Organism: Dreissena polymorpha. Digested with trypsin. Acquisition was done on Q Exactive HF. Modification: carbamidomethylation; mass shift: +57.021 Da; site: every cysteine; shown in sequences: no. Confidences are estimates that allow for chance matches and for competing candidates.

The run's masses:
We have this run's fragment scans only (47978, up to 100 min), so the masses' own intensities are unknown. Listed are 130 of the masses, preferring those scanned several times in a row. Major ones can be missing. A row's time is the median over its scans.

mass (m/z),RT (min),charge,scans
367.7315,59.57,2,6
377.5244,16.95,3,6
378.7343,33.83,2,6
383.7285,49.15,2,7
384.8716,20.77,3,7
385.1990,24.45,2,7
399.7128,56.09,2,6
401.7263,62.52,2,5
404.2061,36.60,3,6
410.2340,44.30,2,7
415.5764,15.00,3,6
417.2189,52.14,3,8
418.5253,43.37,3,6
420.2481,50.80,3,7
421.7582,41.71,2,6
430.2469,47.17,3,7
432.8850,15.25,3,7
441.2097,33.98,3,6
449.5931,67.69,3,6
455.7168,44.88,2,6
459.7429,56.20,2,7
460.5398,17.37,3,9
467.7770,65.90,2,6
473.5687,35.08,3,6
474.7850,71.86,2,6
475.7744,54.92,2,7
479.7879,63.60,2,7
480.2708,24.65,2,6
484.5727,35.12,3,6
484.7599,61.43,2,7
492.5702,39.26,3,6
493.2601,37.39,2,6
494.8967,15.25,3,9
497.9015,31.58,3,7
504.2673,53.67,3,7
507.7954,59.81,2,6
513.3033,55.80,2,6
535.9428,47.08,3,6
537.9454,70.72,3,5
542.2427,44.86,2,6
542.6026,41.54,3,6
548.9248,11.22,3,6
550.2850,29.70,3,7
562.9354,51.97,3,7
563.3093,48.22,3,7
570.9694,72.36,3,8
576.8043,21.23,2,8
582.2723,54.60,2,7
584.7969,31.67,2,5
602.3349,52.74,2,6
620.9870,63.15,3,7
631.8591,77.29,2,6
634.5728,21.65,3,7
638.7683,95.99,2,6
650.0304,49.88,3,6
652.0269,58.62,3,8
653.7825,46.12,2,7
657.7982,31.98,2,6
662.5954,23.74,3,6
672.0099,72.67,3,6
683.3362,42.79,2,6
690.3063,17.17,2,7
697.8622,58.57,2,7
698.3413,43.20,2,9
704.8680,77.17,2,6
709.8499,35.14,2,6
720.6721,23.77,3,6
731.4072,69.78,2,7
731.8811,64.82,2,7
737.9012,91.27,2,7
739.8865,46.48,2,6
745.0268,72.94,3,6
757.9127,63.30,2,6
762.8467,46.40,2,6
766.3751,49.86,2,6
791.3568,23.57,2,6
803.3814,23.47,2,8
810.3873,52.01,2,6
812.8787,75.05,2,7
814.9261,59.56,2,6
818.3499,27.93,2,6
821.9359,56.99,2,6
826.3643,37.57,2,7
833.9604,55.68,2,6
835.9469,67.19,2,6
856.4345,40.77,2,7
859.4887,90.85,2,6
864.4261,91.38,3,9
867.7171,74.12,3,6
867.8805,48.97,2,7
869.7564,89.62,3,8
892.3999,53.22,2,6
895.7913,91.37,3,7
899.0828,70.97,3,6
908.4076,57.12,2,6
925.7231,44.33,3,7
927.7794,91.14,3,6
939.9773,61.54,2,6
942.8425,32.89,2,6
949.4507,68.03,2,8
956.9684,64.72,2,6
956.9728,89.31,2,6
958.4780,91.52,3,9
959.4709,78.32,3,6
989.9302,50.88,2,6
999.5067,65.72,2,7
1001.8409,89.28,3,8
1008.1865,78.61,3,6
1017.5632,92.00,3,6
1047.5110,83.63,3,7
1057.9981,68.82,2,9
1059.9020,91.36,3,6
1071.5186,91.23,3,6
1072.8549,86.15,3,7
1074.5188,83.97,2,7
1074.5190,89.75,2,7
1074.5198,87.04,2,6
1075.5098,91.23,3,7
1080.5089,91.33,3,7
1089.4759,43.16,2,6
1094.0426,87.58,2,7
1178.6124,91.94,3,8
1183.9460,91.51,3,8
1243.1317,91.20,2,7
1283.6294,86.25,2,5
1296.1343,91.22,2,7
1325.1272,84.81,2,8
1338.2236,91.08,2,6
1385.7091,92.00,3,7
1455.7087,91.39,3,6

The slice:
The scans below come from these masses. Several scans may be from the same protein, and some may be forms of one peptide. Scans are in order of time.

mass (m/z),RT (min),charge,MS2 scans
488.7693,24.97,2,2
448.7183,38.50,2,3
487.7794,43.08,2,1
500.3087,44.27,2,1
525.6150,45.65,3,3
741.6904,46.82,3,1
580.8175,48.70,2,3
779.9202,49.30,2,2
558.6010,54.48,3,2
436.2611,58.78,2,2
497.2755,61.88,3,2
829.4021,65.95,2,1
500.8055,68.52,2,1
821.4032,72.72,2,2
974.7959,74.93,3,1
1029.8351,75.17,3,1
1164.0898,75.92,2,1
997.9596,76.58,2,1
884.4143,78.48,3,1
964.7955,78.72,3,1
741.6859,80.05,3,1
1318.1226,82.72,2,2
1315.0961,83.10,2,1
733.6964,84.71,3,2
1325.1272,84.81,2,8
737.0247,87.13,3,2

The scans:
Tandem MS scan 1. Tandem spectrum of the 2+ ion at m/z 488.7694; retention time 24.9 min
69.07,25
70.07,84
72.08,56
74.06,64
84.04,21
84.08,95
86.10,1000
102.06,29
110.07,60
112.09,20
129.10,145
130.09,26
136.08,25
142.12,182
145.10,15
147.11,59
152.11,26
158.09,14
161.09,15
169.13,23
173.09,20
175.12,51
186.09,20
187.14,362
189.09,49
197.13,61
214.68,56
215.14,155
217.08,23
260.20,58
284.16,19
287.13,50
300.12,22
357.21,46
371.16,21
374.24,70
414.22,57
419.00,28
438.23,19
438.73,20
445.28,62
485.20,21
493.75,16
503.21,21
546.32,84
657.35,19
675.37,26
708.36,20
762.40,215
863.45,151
Peptide: ITSETANLK, 0.99
From: Fibrinogen C-terminal domain-containing protein (DPMN_184635, A0A9D4DJI0)
Fragment ions:
  74.06 immonium T
  84.04 immonium E-H2O
  84.08 immonium K-NH3
  86.10 immonium L/I
  102.06 immonium E
  129.10 y1-H2O
  130.09 y1-NH3
  145.10 int TA-CO
  147.11 y1
  158.09 int AN-CO
  161.09 int TS-CO
  173.09 int TA
  186.09 int AN
  187.14 a2
  189.09 int TS
  197.13 b2-H2O
  215.14 b2
  217.08 int SE
  260.20 y2
  284.16 b3-H2O
  287.13 int TAN
  357.21 y3-NH3
  374.24 y3
  445.28 y4
  546.32 y5
  657.35 y6-H2O
  675.37 y6
  762.40 y7
  863.45 y8

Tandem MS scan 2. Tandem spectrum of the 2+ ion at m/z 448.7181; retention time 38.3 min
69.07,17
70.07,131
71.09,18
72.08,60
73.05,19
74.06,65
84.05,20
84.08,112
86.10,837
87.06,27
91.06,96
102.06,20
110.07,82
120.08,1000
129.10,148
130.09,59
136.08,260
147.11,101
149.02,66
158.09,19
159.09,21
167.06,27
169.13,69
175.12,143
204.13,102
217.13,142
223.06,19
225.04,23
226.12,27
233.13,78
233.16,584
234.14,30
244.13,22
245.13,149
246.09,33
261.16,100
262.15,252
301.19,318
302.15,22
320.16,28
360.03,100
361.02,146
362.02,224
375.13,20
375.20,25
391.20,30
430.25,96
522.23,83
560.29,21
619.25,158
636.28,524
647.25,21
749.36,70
Peptide: FINMESR, 0.99
From: Fibrinogen C-terminal domain-containing protein (DPMN_184635, A0A9D4DJI0)
Fragment ions:
  84.05 immonium E-H2O
  86.10 immonium L/I
  87.06 immonium N
  102.06 immonium E
  120.08 immonium F
  158.09 y1-NH3
  175.12 y1
  233.16 a2
  245.13 y2-NH3
  246.09 int NM
  261.16 b2
  262.15 y2
  375.13 int NME
  375.20 b3
  391.20 y3
  522.23 y4
  619.25 y5-NH3
  636.28 y5
  749.36 y6

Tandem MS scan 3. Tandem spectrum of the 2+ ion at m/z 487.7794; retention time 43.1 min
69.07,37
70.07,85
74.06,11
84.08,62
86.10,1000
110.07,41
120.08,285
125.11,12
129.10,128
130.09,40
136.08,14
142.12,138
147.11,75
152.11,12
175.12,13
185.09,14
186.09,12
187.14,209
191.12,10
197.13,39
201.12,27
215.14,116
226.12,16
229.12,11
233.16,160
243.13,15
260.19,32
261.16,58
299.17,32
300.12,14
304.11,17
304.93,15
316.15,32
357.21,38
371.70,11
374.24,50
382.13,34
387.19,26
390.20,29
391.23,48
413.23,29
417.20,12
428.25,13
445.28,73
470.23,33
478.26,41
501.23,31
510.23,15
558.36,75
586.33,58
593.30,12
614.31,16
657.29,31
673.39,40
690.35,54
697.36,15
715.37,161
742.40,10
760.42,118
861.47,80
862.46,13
Peptide: ITSDIANLK, 0.75
From: a variant or close relative of Fibrinogen C-terminal domain-containing protein (DPMN_184635, A0A9D4DJI0), if the peptide is right
Fragment ions:
  74.06 immonium T
  84.08 immonium K-NH3
  86.10 immonium L/I
  129.10 y1-H2O
  130.09 y1-NH3
  147.11 y1
  186.09 int AN
  187.14 a2
  197.13 b2-H2O
  201.12 int DI-CO
  215.14 b2
  229.12 int DI
  260.19 y2
  299.17 int IAN
  304.11 int TSD
  316.15 int SDI
  357.21 y3-NH3
  374.24 y3
  387.19 int SDIA
  417.20 b4
  428.25 y4-NH3
  445.28 y4
  558.36 y5
  673.39 y6
  697.36 b7-H2O
  742.40 y7-H2O
  760.42 y7
  861.47 y8

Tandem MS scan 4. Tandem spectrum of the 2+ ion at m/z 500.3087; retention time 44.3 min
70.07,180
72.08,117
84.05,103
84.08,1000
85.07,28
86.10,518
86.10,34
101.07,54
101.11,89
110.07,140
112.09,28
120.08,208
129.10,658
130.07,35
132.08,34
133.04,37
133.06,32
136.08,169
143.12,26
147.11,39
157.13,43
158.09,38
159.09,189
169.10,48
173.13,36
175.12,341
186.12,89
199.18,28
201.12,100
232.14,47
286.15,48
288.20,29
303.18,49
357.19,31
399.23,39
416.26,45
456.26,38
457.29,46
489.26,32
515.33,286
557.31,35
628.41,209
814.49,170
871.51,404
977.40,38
Peptide: KGWIVIQR, 0.99
From: Fibrinogen C-terminal domain-containing protein (DPMN_184635, A0A9D4DJI0)
Fragment ions:
  72.08 immonium V
  84.05 immonium Q-NH3
  84.08 immonium K-NH3
  86.10 immonium L/I
  101.07 immonium Q
  101.11 a1
  112.09 immonium R-NH3
  158.09 y1-NH3
  159.09 immonium W
  169.10 b2-NH3
  175.12 y1
  186.12 b2
  286.15 y2-NH3
  303.18 y2
  357.19 int GWI
  399.23 y3-NH3
  416.26 y3
  456.26 int GWIV
  515.33 y4
  628.41 y5
  814.49 y6
  871.51 y7

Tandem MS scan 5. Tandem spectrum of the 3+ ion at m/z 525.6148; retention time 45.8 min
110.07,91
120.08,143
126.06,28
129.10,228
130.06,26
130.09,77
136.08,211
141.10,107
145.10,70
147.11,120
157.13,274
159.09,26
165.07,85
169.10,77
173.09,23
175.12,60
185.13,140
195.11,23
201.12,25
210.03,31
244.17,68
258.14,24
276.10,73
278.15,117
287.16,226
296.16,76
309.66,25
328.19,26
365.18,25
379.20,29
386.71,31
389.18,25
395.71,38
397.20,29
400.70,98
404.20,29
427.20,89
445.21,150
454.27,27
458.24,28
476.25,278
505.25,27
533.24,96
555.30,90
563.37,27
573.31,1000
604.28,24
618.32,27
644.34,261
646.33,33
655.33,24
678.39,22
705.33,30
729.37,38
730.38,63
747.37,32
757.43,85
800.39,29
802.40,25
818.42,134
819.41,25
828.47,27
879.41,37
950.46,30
Peptide: M[+15.9949]QKEITALAPPTMK, 0.99
From: Actin (DPMN_090930, A0A9D4KZI6)
Fragment ions:
  129.10 y1-H2O
  130.09 y1-NH3
  141.10 int AP-CO
  145.10 int TA-CO
  147.11 y1
  157.13 int AL-CO
  169.10 int AP
  173.09 int TA
  185.13 int AL
  195.11 int PP
  258.14 int KE
  276.10 b2
  278.15 y2
  287.16 y5 2+
  296.16 int PPT
  365.18 b6-H2O 2+
  379.20 y3
  400.70 b7-H2O 2+
  404.20 b3
  427.20 int PPTM
  458.24 y4-H2O
  476.25 y4
  505.25 a4
  533.24 b4
  555.30 y5-H2O
  573.31 y5
  644.34 y6
  646.33 b5
  747.37 b6
  757.43 y7
  800.39 b7-H2O
  818.42 b7
  828.47 y8

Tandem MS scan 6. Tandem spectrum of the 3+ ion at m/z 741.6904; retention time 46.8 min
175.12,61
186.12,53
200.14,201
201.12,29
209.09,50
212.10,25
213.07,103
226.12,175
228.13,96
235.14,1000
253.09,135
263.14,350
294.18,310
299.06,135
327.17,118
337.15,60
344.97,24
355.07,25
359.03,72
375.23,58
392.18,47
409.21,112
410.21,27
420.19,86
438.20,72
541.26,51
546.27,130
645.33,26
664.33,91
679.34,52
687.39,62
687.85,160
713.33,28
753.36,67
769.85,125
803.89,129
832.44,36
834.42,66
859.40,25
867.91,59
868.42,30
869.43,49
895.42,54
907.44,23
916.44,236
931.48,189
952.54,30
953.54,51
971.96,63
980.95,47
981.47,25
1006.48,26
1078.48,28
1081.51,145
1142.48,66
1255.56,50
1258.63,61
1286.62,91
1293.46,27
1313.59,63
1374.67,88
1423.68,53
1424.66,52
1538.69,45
Peptide: unassigned

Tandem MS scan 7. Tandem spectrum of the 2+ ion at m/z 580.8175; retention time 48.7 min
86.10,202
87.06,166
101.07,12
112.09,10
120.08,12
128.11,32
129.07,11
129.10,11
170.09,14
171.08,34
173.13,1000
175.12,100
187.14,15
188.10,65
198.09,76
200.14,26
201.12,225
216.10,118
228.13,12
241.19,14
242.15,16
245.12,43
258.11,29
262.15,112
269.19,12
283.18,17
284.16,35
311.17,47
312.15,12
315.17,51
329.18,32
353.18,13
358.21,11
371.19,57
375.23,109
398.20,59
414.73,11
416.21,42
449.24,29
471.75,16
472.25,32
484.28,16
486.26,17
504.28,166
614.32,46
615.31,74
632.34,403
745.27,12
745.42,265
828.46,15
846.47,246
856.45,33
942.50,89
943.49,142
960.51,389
Peptide: SLNTLQELSR, 0.50; SLNTLQEISR, 0.50
From: a variant or close relative of Fibrinogen C-terminal domain-containing protein (DPMN_184635, A0A9D4DJI0)
Fragment ions under the best match:
  86.10 immonium L/I
  87.06 immonium N
  101.07 immonium Q
  112.09 immonium R-NH3
  173.13 a2
  175.12 y1
  188.10 int NT-CO
  198.09 int NT-H2O
  200.14 int LN-CO
  201.12 b2
  216.10 int NT
  228.13 int LN
  242.15 int LQ
  245.12 y2-NH3
  258.11 int QE
  262.15 y2
  311.17 int LNT-H2O
  315.17 b3
  329.18 int LNT
  353.18 int LQE-H2O
  358.21 y3-NH3
  371.19 int LQE
  375.23 y3
  398.20 b4-H2O
  414.73 y7-H2O 2+
  416.21 b4
  471.75 y8-H2O 2+
  472.25 y8-NH3 2+
  484.28 int LQEL
  486.26 y4-H2O
  504.28 y4
  614.32 y5-H2O
  615.31 y5-NH3
  632.34 y5
  745.42 y6
  828.46 y7-H2O
  846.47 y7
  942.50 y8-H2O
  943.49 y8-NH3
  960.51 y8

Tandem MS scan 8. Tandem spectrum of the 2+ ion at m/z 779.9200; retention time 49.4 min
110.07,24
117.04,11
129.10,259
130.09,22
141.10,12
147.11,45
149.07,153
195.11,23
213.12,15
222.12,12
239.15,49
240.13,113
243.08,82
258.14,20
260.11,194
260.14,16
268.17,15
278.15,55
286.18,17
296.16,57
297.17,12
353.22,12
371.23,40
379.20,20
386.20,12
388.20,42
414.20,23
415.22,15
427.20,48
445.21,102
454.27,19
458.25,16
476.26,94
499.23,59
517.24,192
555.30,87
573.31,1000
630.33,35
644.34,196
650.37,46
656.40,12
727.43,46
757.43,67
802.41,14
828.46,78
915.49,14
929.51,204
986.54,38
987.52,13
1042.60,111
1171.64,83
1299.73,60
Compared with scan 5, the neutral mass is about 16.00 Da lighter. Shared peaks include scan 5's y1, y2, y3, y4, y5, y6, y7 and y8. Moved by the same mass: that scan's b2 to 260.11, b3 to 388.20, b4 to 517.24, b5 to 630.33, b7 to 802.41.
Peptide: MQKEITALAPPTMK, 0.99
From: Actin (DPMN_090930, A0A9D4KZI6)
Fragment ions:
  129.10 y1-H2O
  130.09 y1-NH3
  147.11 y1
  195.11 int PP
  240.13 int KE-H2O
  243.08 b2-NH3
  258.14 int KE
  260.11 b2
  268.17 int ITA-H2O
  278.15 y2
  286.18 int ITA
  296.16 int PPT
  353.22 int ALAP
  371.23 int KEI
  379.20 y3
  386.20 int QKE
  388.20 b3
  415.22 int EITA
  427.20 int PPTM
  458.25 b8 2+
  476.26 y4
  499.23 b4-H2O
  517.24 b4
  555.30 y5-H2O
  573.31 y5
  630.33 b5
  644.34 y6
  650.37 y12 2+
  757.43 y7
  802.41 b7
  828.46 y8
  915.49 b8
  929.51 y9
  986.54 b9
  1042.60 y10
  1171.64 y11
  1299.73 y12

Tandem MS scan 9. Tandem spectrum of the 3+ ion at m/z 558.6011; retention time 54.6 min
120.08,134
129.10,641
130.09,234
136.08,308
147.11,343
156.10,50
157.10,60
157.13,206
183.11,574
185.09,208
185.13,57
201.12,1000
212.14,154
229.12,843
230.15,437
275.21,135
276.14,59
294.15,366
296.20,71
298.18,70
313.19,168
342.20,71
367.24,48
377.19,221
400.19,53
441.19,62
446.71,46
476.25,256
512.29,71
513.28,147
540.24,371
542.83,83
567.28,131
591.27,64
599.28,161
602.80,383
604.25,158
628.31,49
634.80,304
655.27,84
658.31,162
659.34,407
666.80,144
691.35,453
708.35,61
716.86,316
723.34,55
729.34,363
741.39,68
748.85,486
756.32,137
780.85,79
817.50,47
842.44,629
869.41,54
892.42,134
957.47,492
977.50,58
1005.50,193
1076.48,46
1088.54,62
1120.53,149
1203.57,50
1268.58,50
Peptide: LDLAGRDLTDYM[+15.9949]M[+15.9949]K, 0.98
From: Actin (DPMN_090930, A0A9D4KZI6)
Fragment ions:
  129.10 y1-H2O
  130.09 y1-NH3
  136.08 immonium Y
  147.11 y1
  201.12 a2
  229.12 b2
  230.15 y2-CH4SO
  276.14 y2-H2O
  294.15 y2
  342.20 b3
  377.19 y3-CH4SO
  400.19 int AGRD
  441.19 y3
  540.24 y4-CH4SO
  604.25 y4
  634.80 y11-CH4SO 2+
  655.27 y5-CH4SO
  666.80 y11 2+
  691.35 y12-CH4SO 2+
  723.34 y12 2+
  741.39 b7
  748.85 y13-CH4SO 2+
  780.85 y13 2+

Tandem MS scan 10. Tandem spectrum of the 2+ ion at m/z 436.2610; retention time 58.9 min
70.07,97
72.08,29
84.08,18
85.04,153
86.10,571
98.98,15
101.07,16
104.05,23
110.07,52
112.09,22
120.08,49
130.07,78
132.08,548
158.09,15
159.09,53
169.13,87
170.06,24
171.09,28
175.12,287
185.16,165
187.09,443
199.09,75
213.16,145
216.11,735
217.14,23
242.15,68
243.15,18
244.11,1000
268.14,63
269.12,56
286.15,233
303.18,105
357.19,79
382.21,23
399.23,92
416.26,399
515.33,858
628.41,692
Against scan 4, this peptide measures about 128.10 Da lighter. Shared peaks include scan 4's y1, y2, y3, y4 and y5.
Peptide: GWIVIQR, 0.85; GWLVIQR, 0.10
From: Fibrinogen C-terminal domain-containing protein (DPMN_184635, A0A9D4DJI0)
Fragment ions under the best match:
  72.08 immonium V
  86.10 immonium L/I
  101.07 immonium Q
  112.09 immonium R-NH3
  158.09 y1-NH3
  159.09 immonium W
  175.12 y1
  185.16 int IV-CO
  213.16 int IV
  216.11 a2
  242.15 int IQ
  244.11 b2
  286.15 y2-NH3
  303.18 y2
  357.19 b3
  399.23 y3-NH3
  416.26 y3
  515.33 y4
  628.41 y5

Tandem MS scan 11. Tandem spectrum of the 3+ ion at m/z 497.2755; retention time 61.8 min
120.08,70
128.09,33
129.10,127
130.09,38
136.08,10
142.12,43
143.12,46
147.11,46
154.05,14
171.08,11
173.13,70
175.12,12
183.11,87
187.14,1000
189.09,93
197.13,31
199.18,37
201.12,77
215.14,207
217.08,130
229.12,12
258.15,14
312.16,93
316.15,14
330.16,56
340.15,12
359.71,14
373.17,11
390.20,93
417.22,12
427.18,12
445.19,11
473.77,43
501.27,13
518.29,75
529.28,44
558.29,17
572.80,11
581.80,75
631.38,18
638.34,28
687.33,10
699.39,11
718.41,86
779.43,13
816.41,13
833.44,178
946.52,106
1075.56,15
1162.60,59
Peptide: TLLSEIDSIKNEK, 0.99
From: Fibrinogen C-terminal domain-containing protein (DPMN_184635, A0A9D4DJI0)
Fragment ions:
  129.10 y1-H2O
  130.09 y1-NH3
  147.11 y1
  173.13 int LS-CO
  183.11 int LS-H2O
  187.14 a2
  189.09 int SE-CO
  197.13 b2-H2O
  201.12 int LS
  215.14 b2
  217.08 int SE
  229.12 int ID
  258.15 y2-H2O
  312.16 int LSE-H2O
  316.15 int IDS
  330.16 int LSE
  359.71 y6 2+
  373.17 y3-NH3
  390.20 y3
  417.22 y7 2+
  445.19 int SEID
  473.77 y8 2+
  518.29 y4
  529.28 y9-H2O 2+
  572.80 y10-H2O 2+
  581.80 y10 2+
  631.38 y5
  638.34 y11 2+
  718.41 y6
  816.41 y7-NH3
  833.44 y7
  946.52 y8
  1075.56 y9
  1162.60 y10

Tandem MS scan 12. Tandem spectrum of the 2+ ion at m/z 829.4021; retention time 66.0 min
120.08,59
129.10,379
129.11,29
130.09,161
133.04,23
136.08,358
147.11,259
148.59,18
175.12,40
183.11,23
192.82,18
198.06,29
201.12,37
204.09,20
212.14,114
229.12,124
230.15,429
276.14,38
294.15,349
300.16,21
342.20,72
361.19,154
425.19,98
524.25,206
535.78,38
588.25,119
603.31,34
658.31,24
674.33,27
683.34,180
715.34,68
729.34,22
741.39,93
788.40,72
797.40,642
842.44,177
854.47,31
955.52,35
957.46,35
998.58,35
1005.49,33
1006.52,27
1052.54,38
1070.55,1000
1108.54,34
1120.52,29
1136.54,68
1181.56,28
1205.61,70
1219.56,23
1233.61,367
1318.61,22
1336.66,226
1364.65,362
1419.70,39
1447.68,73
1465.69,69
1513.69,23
Compared with scan 9, the neutral mass is about 15.99 Da lighter. Recurring here: scan 9's b2, b3, b7, y1 and y2. Shifted by that mass, divided by the ion's charge: scan 9's y3 to 425.19, y4 to 588.25, y12 2+ to 715.34.
Peptide: LDLAGRDLTDYMM[+15.9949]K, 0.99
From: Actin (DPMN_090930, A0A9D4KZI6)
Fragment ions:
  129.10 y1-H2O
  129.11 immonium R
  130.09 y1-NH3
  136.08 immonium Y
  147.11 y1
  201.12 a2
  229.12 b2
  230.15 y2-CH4SO
  276.14 y2-H2O
  294.15 y2
  300.16 int DLA
  342.20 b3
  361.19 y3-CH4SO
  425.19 y3
  524.25 y4-CH4SO
  535.78 b10 2+
  588.25 y4
  683.34 y12-CH4SO 2+
  715.34 y12 2+
  741.39 b7
  797.40 precursor-CH4SO 2+
  854.47 b8
  955.52 b9
  1052.54 b10-H2O
  1070.55 b10
  1181.56 y10-CH4SO
  1205.61 a11
  1233.61 b11
  1336.66 a12
  1364.65 b12

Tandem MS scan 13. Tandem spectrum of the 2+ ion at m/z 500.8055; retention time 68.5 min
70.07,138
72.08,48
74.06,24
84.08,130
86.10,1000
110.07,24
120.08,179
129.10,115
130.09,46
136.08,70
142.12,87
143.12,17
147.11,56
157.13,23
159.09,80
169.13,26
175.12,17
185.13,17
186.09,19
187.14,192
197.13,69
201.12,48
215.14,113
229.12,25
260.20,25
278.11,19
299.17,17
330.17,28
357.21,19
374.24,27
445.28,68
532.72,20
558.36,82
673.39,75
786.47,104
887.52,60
Peptide: ITLDIANLK, 0.98
From: a variant or close relative of Fibrinogen C-terminal domain-containing protein (DPMN_184635, A0A9D4DJI0)
Fragment ions:
  74.06 immonium T
  84.08 immonium K-NH3
  86.10 immonium L/I
  129.10 y1-H2O
  130.09 y1-NH3
  147.11 y1
  157.13 int IA-CO
  185.13 int IA
  186.09 int AN
  187.14 a2
  197.13 b2-H2O
  201.12 int LD-CO
  215.14 b2
  229.12 int LD
  260.20 y2
  299.17 int IAN
  330.17 int TLD
  357.21 y3-NH3
  374.24 y3
  445.28 y4
  558.36 y5
  673.39 y6
  786.47 y7
  887.52 y8

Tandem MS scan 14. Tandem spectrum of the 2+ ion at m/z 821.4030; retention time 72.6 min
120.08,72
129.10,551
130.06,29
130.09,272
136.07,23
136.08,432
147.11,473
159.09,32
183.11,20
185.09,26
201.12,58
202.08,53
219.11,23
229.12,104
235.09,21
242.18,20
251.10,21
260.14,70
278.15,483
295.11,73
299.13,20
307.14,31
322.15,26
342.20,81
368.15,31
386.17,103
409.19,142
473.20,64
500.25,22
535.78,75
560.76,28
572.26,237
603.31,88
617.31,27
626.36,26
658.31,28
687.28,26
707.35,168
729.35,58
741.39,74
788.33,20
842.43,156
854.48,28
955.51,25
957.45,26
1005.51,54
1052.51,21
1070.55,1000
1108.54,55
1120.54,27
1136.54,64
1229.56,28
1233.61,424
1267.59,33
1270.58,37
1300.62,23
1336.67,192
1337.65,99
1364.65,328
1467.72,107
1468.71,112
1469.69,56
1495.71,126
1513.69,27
Against scan 12, this peptide measures about 16.00 Da lighter. The peaks in common include scan 12's b7, b8, b9, b10, b10 2+, b11, b12 and y1. Moved by the same mass, divided by the ion's charge: scan 12's y2 to 278.15, y3 to 409.19, y4 to 572.26, y12 2+ to 707.35.
Peptide: LDLAGRDLTDYMMK, 0.99
From: Actin (DPMN_090930, A0A9D4KZI6)
Fragment ions:
  129.10 y1-H2O
  130.09 y1-NH3
  136.08 immonium Y
  147.11 y1
  201.12 a2
  229.12 b2
  260.14 y2-H2O
  278.15 y2
  295.11 int YM
  342.20 b3
  409.19 y3
  535.78 b10 2+
  572.26 y4
  617.31 b11 2+
  626.36 b6
  687.28 y5
  707.35 y12 2+
  741.39 b7
  788.33 y6
  854.48 b8
  955.51 b9
  1070.55 b10
  1229.56 y10
  1233.61 b11
  1364.65 b12

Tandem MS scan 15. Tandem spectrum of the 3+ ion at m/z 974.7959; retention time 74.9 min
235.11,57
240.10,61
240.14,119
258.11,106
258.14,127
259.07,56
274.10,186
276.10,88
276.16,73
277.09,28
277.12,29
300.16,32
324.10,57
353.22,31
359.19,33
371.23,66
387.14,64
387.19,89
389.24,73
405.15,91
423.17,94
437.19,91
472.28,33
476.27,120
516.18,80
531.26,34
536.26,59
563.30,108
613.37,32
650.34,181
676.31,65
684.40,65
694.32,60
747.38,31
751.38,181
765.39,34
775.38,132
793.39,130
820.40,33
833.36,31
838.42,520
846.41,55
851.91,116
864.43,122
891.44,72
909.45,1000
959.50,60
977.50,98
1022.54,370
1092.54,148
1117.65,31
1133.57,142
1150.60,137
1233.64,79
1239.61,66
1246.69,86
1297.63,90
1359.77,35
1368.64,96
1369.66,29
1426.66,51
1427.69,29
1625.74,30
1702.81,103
Peptide: EKLCYVALDFEQEM[+15.9949]QIASTSSSLEK, 0.99
From: a variant or close relative of Actin (DPMN_090930, A0A9D4KZI6)
Fragment ions:
  240.10 int EQ-H2O
  240.14 b2-H2O
  258.11 int EQ
  258.14 b2
  259.07 int EM[+15.9949]-H2O
  276.10 int M[+15.9949]Q
  276.16 y2
  277.09 int EM[+15.9949]
  277.12 int FE
  300.16 int ALD
  324.10 int CY
  353.22 b3-H2O
  371.23 b3
  387.14 int QEM[+15.9949]-H2O
  389.24 y3
  405.15 int QEM[+15.9949]
  423.17 int CYV
  437.19 int LCY
  476.27 y4
  531.26 b4
  536.26 int LCYV
  563.30 y5
  650.34 y6
  676.31 b5-H2O
  694.32 b5
  751.38 y7
  775.38 b6-H2O
  793.39 b6
  838.42 y8
  846.41 b7-H2O
  864.43 b7
  891.44 y9-H2O
  909.45 y9
  959.50 b8-H2O
  1022.54 y10
  1092.54 b9
  1133.57 y11-NH3
  1150.60 y11
  1233.64 y12-CH4SO
  1239.61 b10
  1297.63 y12
  1426.66 y13
  1625.74 b13

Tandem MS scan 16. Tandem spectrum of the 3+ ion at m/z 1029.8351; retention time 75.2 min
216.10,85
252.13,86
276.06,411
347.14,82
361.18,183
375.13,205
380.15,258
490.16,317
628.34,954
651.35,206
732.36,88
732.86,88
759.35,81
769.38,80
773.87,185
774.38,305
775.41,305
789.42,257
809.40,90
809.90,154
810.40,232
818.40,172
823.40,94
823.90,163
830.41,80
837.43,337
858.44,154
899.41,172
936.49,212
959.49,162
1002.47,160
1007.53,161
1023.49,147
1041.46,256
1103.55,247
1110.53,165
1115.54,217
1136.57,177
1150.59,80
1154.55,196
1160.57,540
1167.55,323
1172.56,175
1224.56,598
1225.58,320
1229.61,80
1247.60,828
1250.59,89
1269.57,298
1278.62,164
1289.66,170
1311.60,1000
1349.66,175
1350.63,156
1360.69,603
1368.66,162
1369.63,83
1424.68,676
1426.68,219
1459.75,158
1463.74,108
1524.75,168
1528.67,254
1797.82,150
Peptide: CDVDIRKDLYANTVLSGGSTM[+15.9949]FPGIADR, 0.99
From: Actin (DPMN_090930, A0A9D4KZI6)
Fragment ions:
  216.10 int NT
  276.06 b2
  347.14 a3
  361.18 y3
  375.13 b3
  490.16 b4
  628.34 y6
  732.36 b12 2+
  759.35 b6
  773.87 b13-H2O 2+
  774.38 b13-NH3 2+
  775.41 y7
  823.40 b14-H2O 2+
  823.90 b14-NH3 2+
  858.44 y8-CH4SO
  959.49 y9-CH4SO
  1002.47 b8
  1023.49 y9
  1103.55 y11-CH4SO
  1110.53 y10
  1115.54 b9
  1160.57 y12-CH4SO
  1167.55 y11
  1224.56 y12
  1247.60 y13-CH4SO
  1278.62 b10
  1311.60 y13
  1349.66 b11
  1360.69 y14-CH4SO
  1424.68 y14
  1459.75 y15-CH4SO

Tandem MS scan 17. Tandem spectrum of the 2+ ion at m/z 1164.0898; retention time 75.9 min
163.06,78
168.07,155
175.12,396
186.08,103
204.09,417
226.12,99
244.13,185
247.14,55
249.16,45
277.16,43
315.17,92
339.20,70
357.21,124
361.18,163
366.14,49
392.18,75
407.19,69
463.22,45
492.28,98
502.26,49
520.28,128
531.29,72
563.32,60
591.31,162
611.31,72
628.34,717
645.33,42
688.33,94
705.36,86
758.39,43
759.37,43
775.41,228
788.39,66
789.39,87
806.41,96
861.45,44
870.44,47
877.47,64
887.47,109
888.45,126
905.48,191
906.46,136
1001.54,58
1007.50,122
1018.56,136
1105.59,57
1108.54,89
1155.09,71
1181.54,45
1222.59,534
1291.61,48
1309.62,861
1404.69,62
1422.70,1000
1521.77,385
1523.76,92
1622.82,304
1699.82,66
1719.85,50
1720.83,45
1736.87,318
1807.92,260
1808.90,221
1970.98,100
Peptide: KDLYANTVLSGGTTMFPGIADR, 0.99
From: a variant or close relative of Actin (DPMN_090930, A0A9D4KZI6)
Fragment ions:
  175.12 y1
  226.12 b2-H2O
  244.13 b2
  249.16 int LY-CO
  277.16 int LY
  315.17 int NTV
  339.20 b3-H2O
  357.21 b3
  361.18 y3
  392.18 int DLY
  463.22 int DLYA
  492.28 a4
  502.26 b4-H2O
  520.28 b4
  531.29 y5
  563.32 a5
  591.31 b5
  611.31 y6-NH3
  628.34 y6
  688.33 b6-NH3
  705.36 b6
  775.41 y7
  788.39 b7-H2O
  806.41 b7
  877.47 a8
  887.47 b8-H2O
  888.45 b8-NH3
  905.48 b8
  906.46 y8
  1001.54 b9-NH3
  1007.50 y9
  1018.56 b9
  1105.59 b10
  1108.54 y10
  1155.09 precursor-H2O 2+
  1222.59 y12
  1291.61 y13-H2O
  1309.62 y13
  1404.69 b14-NH3
  1422.70 y14
  1521.77 y15
  1622.82 y16
  1699.82 b16
  1719.85 y17-NH3
  1736.87 y17
  1807.92 y18
  1970.98 y19

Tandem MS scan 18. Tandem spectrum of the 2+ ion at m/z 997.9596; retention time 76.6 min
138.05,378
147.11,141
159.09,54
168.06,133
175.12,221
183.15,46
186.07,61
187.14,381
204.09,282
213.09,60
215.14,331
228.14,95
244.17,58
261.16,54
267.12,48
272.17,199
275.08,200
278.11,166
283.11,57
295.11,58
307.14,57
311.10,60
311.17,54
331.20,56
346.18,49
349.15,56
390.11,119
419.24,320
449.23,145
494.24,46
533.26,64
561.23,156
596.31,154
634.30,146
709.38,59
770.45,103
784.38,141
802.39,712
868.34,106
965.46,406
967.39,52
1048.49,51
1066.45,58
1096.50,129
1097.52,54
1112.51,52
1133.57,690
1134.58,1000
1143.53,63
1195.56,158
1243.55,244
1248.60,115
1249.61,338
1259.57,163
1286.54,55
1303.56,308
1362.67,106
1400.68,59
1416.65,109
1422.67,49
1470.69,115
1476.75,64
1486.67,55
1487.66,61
Peptide: TIMYGGIFM[+15.9949]YPATSDSPK, 0.65; TIM[+15.9949]YGGIFMYPATSDSPK, 0.25
From: Fructose-1,6-bisphosphatase isozyme 2 (DPMN_109668, A0A9D4KB41)
Fragment ions under the best match:
  147.11 y1
  187.14 a2
  215.14 b2
  228.14 int GGI
  244.17 y2
  278.11 int YGG
  331.20 y3
  346.18 b3
  533.26 y5
  634.30 y6
  784.38 y8-H2O
  802.39 y8
  965.46 y9
  1048.49 y10-CH4SO
  1112.51 y10
  1195.56 y11-CH4SO
  1259.57 y11
  1486.67 y14
  1487.66 y14 isotope
Probable co-eluting peptide: NCDQNIDPNFQLDFPR/2 at m/z 996.94, with y1 175.12, y2 272.17, b2 275.08, b3 390.11, y3 419.24, y9 1133.57, y10 1248.60

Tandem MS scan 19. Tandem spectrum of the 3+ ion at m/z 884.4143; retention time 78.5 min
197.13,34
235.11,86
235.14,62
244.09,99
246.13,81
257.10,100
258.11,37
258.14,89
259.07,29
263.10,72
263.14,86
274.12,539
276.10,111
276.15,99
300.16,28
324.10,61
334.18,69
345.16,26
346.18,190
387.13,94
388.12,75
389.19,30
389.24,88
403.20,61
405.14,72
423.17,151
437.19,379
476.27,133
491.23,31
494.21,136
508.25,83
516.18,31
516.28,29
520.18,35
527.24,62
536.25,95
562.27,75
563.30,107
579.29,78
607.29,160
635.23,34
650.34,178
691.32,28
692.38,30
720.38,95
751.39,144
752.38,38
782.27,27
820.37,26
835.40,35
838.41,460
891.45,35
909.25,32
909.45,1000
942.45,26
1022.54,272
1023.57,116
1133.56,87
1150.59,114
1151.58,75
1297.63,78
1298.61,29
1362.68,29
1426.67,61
Peptide: LCYVALDFDQEM[+15.9949]QIASTSSSLEK, 0.99
From: Actin (DPMN_090930, A0A9D4KZI6)
Fragment ions:
  235.11 int DF-CO
  235.14 int YV-CO
  244.09 int DQ
  246.13 a2
  258.11 int QE
  258.14 y2-H2O
  263.10 int DF
  263.14 int YV
  274.12 b2
  276.10 int M[+15.9949]Q
  276.15 y2
  300.16 int ALD
  324.10 int CY
  334.18 int YVA
  387.13 int QEM[+15.9949]-H2O
  389.19 int M[+15.9949]QI
  389.24 y3
  405.14 int QEM[+15.9949]
  423.17 int CYV
  437.19 b3
  476.27 y4
  494.21 int CYVA
  536.25 b4
  563.30 y5
  579.29 a5
  607.29 b5
  650.34 y6
  692.38 a6
  720.38 b6
  751.39 y7
  835.40 b7
  838.41 y8
  891.45 y9-H2O
  909.45 y9
  1022.54 y10
  1133.56 y11-NH3
  1150.59 y11
  1297.63 y12
  1362.68 y13-CH4SO
  1426.67 y13

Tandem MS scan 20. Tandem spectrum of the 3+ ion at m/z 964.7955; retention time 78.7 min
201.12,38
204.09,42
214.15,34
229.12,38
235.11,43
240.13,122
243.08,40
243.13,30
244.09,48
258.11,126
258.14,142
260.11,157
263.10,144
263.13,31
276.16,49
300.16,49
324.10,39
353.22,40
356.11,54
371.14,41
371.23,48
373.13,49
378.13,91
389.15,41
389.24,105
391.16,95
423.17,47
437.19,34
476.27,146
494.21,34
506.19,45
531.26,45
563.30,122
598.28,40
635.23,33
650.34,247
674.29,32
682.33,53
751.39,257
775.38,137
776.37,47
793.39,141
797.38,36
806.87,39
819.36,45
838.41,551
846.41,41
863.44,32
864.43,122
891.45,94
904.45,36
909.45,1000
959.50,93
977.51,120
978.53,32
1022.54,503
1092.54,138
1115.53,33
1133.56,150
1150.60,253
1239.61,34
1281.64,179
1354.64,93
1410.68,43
Relative to scan 19, the neutral mass is about 241.14 Da heavier. Shared peaks include scan 19's y4, y5, y6, y7, y8, y9, y10 and y11.
Peptide: EKLCYVALDFDQEMQIASTSSSLEK, 0.99
From: Actin (DPMN_090930, A0A9D4KZI6)
Fragment ions:
  201.12 int SL
  229.12 int LD
  235.11 int DF-CO
  240.13 b2-H2O
  243.13 int LE
  244.09 int DQ
  258.11 int QE
  258.14 b2
  260.11 int MQ
  263.10 int DF
  276.16 y2
  300.16 int ALD
  324.10 int CY
  353.22 b3-H2O
  371.14 int QEM-H2O
  371.23 b3
  373.13 int DQE
  378.13 int DFD
  389.15 int QEM
  389.24 y3
  391.16 int FDQ
  423.17 int CYV
  437.19 int LCY
  476.27 y4
  494.21 int CYVA
  506.19 int DFDQ
  531.26 b4
  563.30 y5
  650.34 y6
  751.39 y7
  775.38 b6-H2O
  776.37 b6-NH3
  793.39 b6
  838.41 y8
  846.41 b7-H2O
  864.43 b7
  891.45 y9-H2O
  909.45 y9
  959.50 b8-H2O
  977.51 b8
  1022.54 y10
  1092.54 b9
  1133.56 y11-NH3
  1150.60 y11
  1239.61 b10
  1281.64 y12
  1354.64 b11
  1410.68 y13

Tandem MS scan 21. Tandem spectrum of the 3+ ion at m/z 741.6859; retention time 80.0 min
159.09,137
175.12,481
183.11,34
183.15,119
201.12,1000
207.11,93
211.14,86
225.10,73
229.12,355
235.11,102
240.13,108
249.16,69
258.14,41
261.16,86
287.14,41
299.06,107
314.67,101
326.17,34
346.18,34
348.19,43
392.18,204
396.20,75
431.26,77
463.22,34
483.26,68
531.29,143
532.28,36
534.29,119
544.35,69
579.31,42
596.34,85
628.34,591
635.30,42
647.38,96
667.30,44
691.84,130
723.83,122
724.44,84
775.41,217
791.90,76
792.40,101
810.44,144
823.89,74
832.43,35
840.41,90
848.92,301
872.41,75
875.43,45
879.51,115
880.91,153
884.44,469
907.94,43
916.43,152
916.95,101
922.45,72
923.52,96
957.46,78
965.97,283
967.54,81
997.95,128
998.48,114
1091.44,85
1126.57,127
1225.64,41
Peptide: no confident match

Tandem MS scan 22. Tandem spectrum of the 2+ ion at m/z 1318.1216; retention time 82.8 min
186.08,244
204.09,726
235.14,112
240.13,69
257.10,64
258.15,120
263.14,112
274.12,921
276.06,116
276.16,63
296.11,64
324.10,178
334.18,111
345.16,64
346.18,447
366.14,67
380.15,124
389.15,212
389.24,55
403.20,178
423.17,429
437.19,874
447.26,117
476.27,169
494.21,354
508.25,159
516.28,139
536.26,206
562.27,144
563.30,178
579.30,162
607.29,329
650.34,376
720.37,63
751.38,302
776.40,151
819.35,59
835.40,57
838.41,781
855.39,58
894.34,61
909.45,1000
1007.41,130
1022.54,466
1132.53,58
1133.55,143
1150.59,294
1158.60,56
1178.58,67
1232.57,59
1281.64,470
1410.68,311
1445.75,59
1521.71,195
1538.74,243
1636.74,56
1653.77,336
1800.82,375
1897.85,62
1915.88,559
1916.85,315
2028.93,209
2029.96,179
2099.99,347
Against scan 19, this peptide measures about 15.99 Da lighter. Shared peaks include that scan's y4, y5, y6, y7, y8, y9, y10 and y11. Moved by the same mass: that scan's y12 to 1281.64, y13 to 1410.68.
Peptide: LCYVALDFDQEMQIASTSSSLEK, 0.99
From: Actin (DPMN_090930, A0A9D4KZI6)
Fragment ions:
  235.14 int YV-CO
  258.15 y2-H2O
  263.14 int YV
  274.12 b2
  276.16 y2
  296.11 int CY-CO
  324.10 int CY
  334.18 int YVA
  389.15 int QEM
  389.24 y3
  423.17 int CYV
  437.19 b3
  447.26 int YVAL
  476.27 y4
  494.21 int CYVA
  536.26 b4
  563.30 y5
  579.30 a5
  607.29 b5
  650.34 y6
  720.37 b6
  751.38 y7
  835.40 b7
  838.41 y8
  909.45 y9
  1022.54 y10
  1150.59 y11
  1281.64 y12
  1410.68 y13
  1521.71 y14-NH3
  1538.74 y14
  1636.74 y15-NH3
  1653.77 y15
  1800.82 y16
  1897.85 y17-H2O
  1915.88 y17
  2028.93 y18
  2099.99 y19

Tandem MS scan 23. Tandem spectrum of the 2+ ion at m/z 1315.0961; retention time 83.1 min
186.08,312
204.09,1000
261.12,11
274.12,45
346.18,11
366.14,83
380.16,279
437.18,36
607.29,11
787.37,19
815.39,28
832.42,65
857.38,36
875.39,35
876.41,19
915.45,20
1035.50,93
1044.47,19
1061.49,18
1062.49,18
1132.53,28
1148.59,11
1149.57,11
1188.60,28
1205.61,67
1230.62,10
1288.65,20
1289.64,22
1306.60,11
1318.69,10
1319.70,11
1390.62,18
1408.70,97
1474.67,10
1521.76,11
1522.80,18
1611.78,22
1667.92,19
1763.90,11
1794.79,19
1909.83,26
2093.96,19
Peptide: LCYVALDFEQEMQTAASSSSLEK plus a sodium ion in place of a proton (+21.982 Da), site not determined, 0.40
From: a variant or close relative of Actin (DPMN_090930, A0A9D4KZI6), if the peptide is right
Fragment ions:
  274.12 b2
  437.18 b3
  607.29 b5
  1306.60 precursor-NH3 2+
  1390.62 y13
  1794.79 y16
  1909.83 y17
  2093.96 y19

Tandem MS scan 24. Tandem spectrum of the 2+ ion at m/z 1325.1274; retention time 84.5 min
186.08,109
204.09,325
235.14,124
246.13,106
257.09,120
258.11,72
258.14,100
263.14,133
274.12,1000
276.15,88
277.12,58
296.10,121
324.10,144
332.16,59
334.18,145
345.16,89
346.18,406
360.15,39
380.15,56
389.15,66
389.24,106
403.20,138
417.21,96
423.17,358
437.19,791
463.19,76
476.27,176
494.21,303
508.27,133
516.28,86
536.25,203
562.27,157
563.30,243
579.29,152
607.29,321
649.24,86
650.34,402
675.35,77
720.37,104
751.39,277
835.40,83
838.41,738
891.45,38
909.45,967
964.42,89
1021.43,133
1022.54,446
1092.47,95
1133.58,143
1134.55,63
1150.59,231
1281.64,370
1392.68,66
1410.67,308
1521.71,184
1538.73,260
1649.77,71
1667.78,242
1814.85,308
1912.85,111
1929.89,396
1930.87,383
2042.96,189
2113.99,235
Relative to scan 15, the neutral mass is about 273.13 Da lighter. The peaks in common include scan 15's y4, y5, y6, y7, y8, y9, y10 and y11.
Peptide: LCYVALDFEQEMQIASTSSSLEK, 0.99
From: a variant or close relative of Actin (DPMN_090930, A0A9D4KZI6)
Fragment ions:
  235.14 int YV-CO
  246.13 a2
  258.11 int EQ
  258.14 y2-H2O
  263.14 int YV
  274.12 b2
  276.15 y2
  277.12 int FE
  296.10 int CY-CO
  324.10 int CY
  334.18 int YVA
  389.15 int QEM
  389.24 y3
  423.17 int CYV
  437.19 b3
  476.27 y4
  494.21 int CYVA
  536.25 b4
  563.30 y5
  579.29 a5
  607.29 b5
  650.34 y6
  720.37 b6
  751.39 y7
  835.40 b7
  838.41 y8
  891.45 y9-H2O
  909.45 y9
  1022.54 y10
  1133.58 y11-NH3
  1150.59 y11
  1281.64 y12
  1392.68 y13-H2O
  1410.67 y13
  1521.71 y14-NH3
  1538.73 y14
  1649.77 y15-H2O
  1667.78 y15
  1814.85 y16
  1912.85 y17-NH3
  1929.89 y17
  2042.96 y18
  2113.99 y19

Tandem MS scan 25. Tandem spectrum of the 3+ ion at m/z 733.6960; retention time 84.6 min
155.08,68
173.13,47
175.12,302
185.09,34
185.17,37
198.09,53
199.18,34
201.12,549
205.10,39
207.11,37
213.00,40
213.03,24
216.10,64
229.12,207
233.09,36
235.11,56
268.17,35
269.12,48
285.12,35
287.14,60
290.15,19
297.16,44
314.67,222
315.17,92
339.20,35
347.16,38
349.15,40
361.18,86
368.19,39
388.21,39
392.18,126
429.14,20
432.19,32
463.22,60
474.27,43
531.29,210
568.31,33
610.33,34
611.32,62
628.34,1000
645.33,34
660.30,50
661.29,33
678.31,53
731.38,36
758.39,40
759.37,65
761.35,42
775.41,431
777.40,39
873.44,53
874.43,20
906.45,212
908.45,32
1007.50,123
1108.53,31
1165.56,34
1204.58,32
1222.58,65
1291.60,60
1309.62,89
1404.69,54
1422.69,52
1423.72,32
Relative to scan 17, the neutral mass is about 128.10 Da lighter. Shared peaks include scan 17's y6, y7, y8, y9, y10, y12, y13 and y14. Shifted by that mass: that scan's b3 to 229.12 (b2 here), b4 to 392.18 (b3 here), b5 to 463.22 (b4 here), b7 to 678.31 (b6 here).
Peptide: DLYANTVLSGGTTMFPGIADR, 0.99
From: a variant or close relative of Actin (DPMN_090930, A0A9D4KZI6)
Fragment ions:
  155.08 int PG
  175.12 y1
  198.09 int NT-H2O
  201.12 a2
  205.10 int TM-CO
  207.11 int YA-CO
  216.10 int NT
  229.12 b2
  233.09 int TM
  235.11 int YA
  268.17 int PGI
  269.12 int ANT-H2O
  287.14 int ANT
  290.15 y2
  314.67 y6 2+
  339.20 int PGIA
  349.15 int YAN
  361.18 y3
  388.21 y7 2+
  392.18 b3
  463.22 b4
  474.27 y4
  531.29 y5
  610.33 y6-H2O
  611.32 y6-NH3
  628.34 y6
  660.30 b6-H2O
  661.29 b6-NH3
  678.31 b6
  758.39 y7-NH3
  759.37 b7-H2O
  775.41 y7
  873.44 b8-NH3
  906.45 y8
  1007.50 y9
  1108.53 y10
  1165.56 y11
  1204.58 y12-H2O
  1222.58 y12
  1291.60 y13-H2O
  1309.62 y13
  1404.69 y14-H2O
  1422.69 y14

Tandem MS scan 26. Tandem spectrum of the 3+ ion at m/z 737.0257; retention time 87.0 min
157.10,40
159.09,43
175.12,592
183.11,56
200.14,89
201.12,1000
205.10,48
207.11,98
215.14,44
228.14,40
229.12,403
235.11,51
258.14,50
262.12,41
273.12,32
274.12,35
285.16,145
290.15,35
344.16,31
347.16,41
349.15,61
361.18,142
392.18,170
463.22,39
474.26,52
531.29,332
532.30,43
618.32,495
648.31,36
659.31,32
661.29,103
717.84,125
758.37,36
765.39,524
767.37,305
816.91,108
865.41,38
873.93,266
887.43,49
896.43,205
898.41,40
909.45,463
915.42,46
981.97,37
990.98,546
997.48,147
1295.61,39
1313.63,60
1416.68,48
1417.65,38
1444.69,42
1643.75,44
Peptide: none found

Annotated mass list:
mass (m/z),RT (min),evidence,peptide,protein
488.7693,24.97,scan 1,ITSETANLK,Fibrinogen C-terminal domain-containing protein (A0A9D4DJI0)
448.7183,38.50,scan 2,FINMESR,Fibrinogen C-terminal domain-containing protein (A0A9D4DJI0)
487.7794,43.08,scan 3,ITSDIANLK (uncertain),"a variant or close relative of Fibrinogen C-terminal domain-containing protein (A0A9D4DJI0), if the peptide is right"
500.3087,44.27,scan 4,KGWIVIQR,Fibrinogen C-terminal domain-containing protein (A0A9D4DJI0)
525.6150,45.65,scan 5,M[+15.9949]QKEITALAPPTMK,Actin (A0A9D4KZI6)
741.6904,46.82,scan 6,no label,-
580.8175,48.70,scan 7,SLNTLQELSR (I or L uncertain),a variant or close relative of Fibrinogen C-terminal domain-containing protein (A0A9D4DJI0)
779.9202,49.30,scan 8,MQKEITALAPPTMK,Actin (A0A9D4KZI6)
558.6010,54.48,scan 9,LDLAGRDLTDYM[+15.9949]M[+15.9949]K,Actin (A0A9D4KZI6)
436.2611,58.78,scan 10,GWIVIQR,Fibrinogen C-terminal domain-containing protein (A0A9D4DJI0)
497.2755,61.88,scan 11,TLLSEIDSIKNEK,Fibrinogen C-terminal domain-containing protein (A0A9D4DJI0)
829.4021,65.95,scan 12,LDLAGRDLTDYMM[+15.9949]K,Actin (A0A9D4KZI6)
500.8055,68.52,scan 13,ITLDIANLK,a variant or close relative of Fibrinogen C-terminal domain-containing protein (A0A9D4DJI0)
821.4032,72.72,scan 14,LDLAGRDLTDYMMK,Actin (A0A9D4KZI6)
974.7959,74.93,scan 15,EKLCYVALDFEQEM[+15.9949]QIASTSSSLEK,a variant or close relative of Actin (A0A9D4KZI6)
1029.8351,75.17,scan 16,CDVDIRKDLYANTVLSGGSTM[+15.9949]FPGIADR,Actin (A0A9D4KZI6)
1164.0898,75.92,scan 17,KDLYANTVLSGGTTMFPGIADR,a variant or close relative of Actin (A0A9D4KZI6)
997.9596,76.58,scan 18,TIMYGGIFM[+15.9949]YPATSDSPK (site uncertain),"Fructose-1,6-bisphosphatase isozyme 2 (A0A9D4KB41)"
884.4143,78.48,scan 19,LCYVALDFDQEM[+15.9949]QIASTSSSLEK,Actin (A0A9D4KZI6)
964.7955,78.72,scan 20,EKLCYVALDFDQEMQIASTSSSLEK,Actin (A0A9D4KZI6)
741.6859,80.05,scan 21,no label,-
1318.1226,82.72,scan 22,LCYVALDFDQEMQIASTSSSLEK,Actin (A0A9D4KZI6)
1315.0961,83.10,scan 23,LCYVALDFEQEMQTAASSSSLEK + a sodium ion in place of a proton (+21.982 Da) (site open) (only a guess),"a variant or close relative of Actin (A0A9D4KZI6), if the peptide is right"
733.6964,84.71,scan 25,DLYANTVLSGGTTMFPGIADR,a variant or close relative of Actin (A0A9D4KZI6)
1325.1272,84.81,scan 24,LCYVALDFEQEMQIASTSSSLEK,a variant or close relative of Actin (A0A9D4KZI6)
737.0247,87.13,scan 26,no label,-

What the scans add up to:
- Scans 1, 2, 4, 7, 10, 11 and 13: 7 peptides of Fibrinogen C-terminal domain-containing protein (DPMN_184635, A0A9D4DJI0) or of its close relatives. Scan 3 may belong here too.
- Scans 5, 8, 9, 12, 14, 15, 16, 17, 19, 20, 22, 24 and 25: 9 peptides of Actin (DPMN_090930, A0A9D4KZI6) or of its close relatives. Scan 23 may belong here too.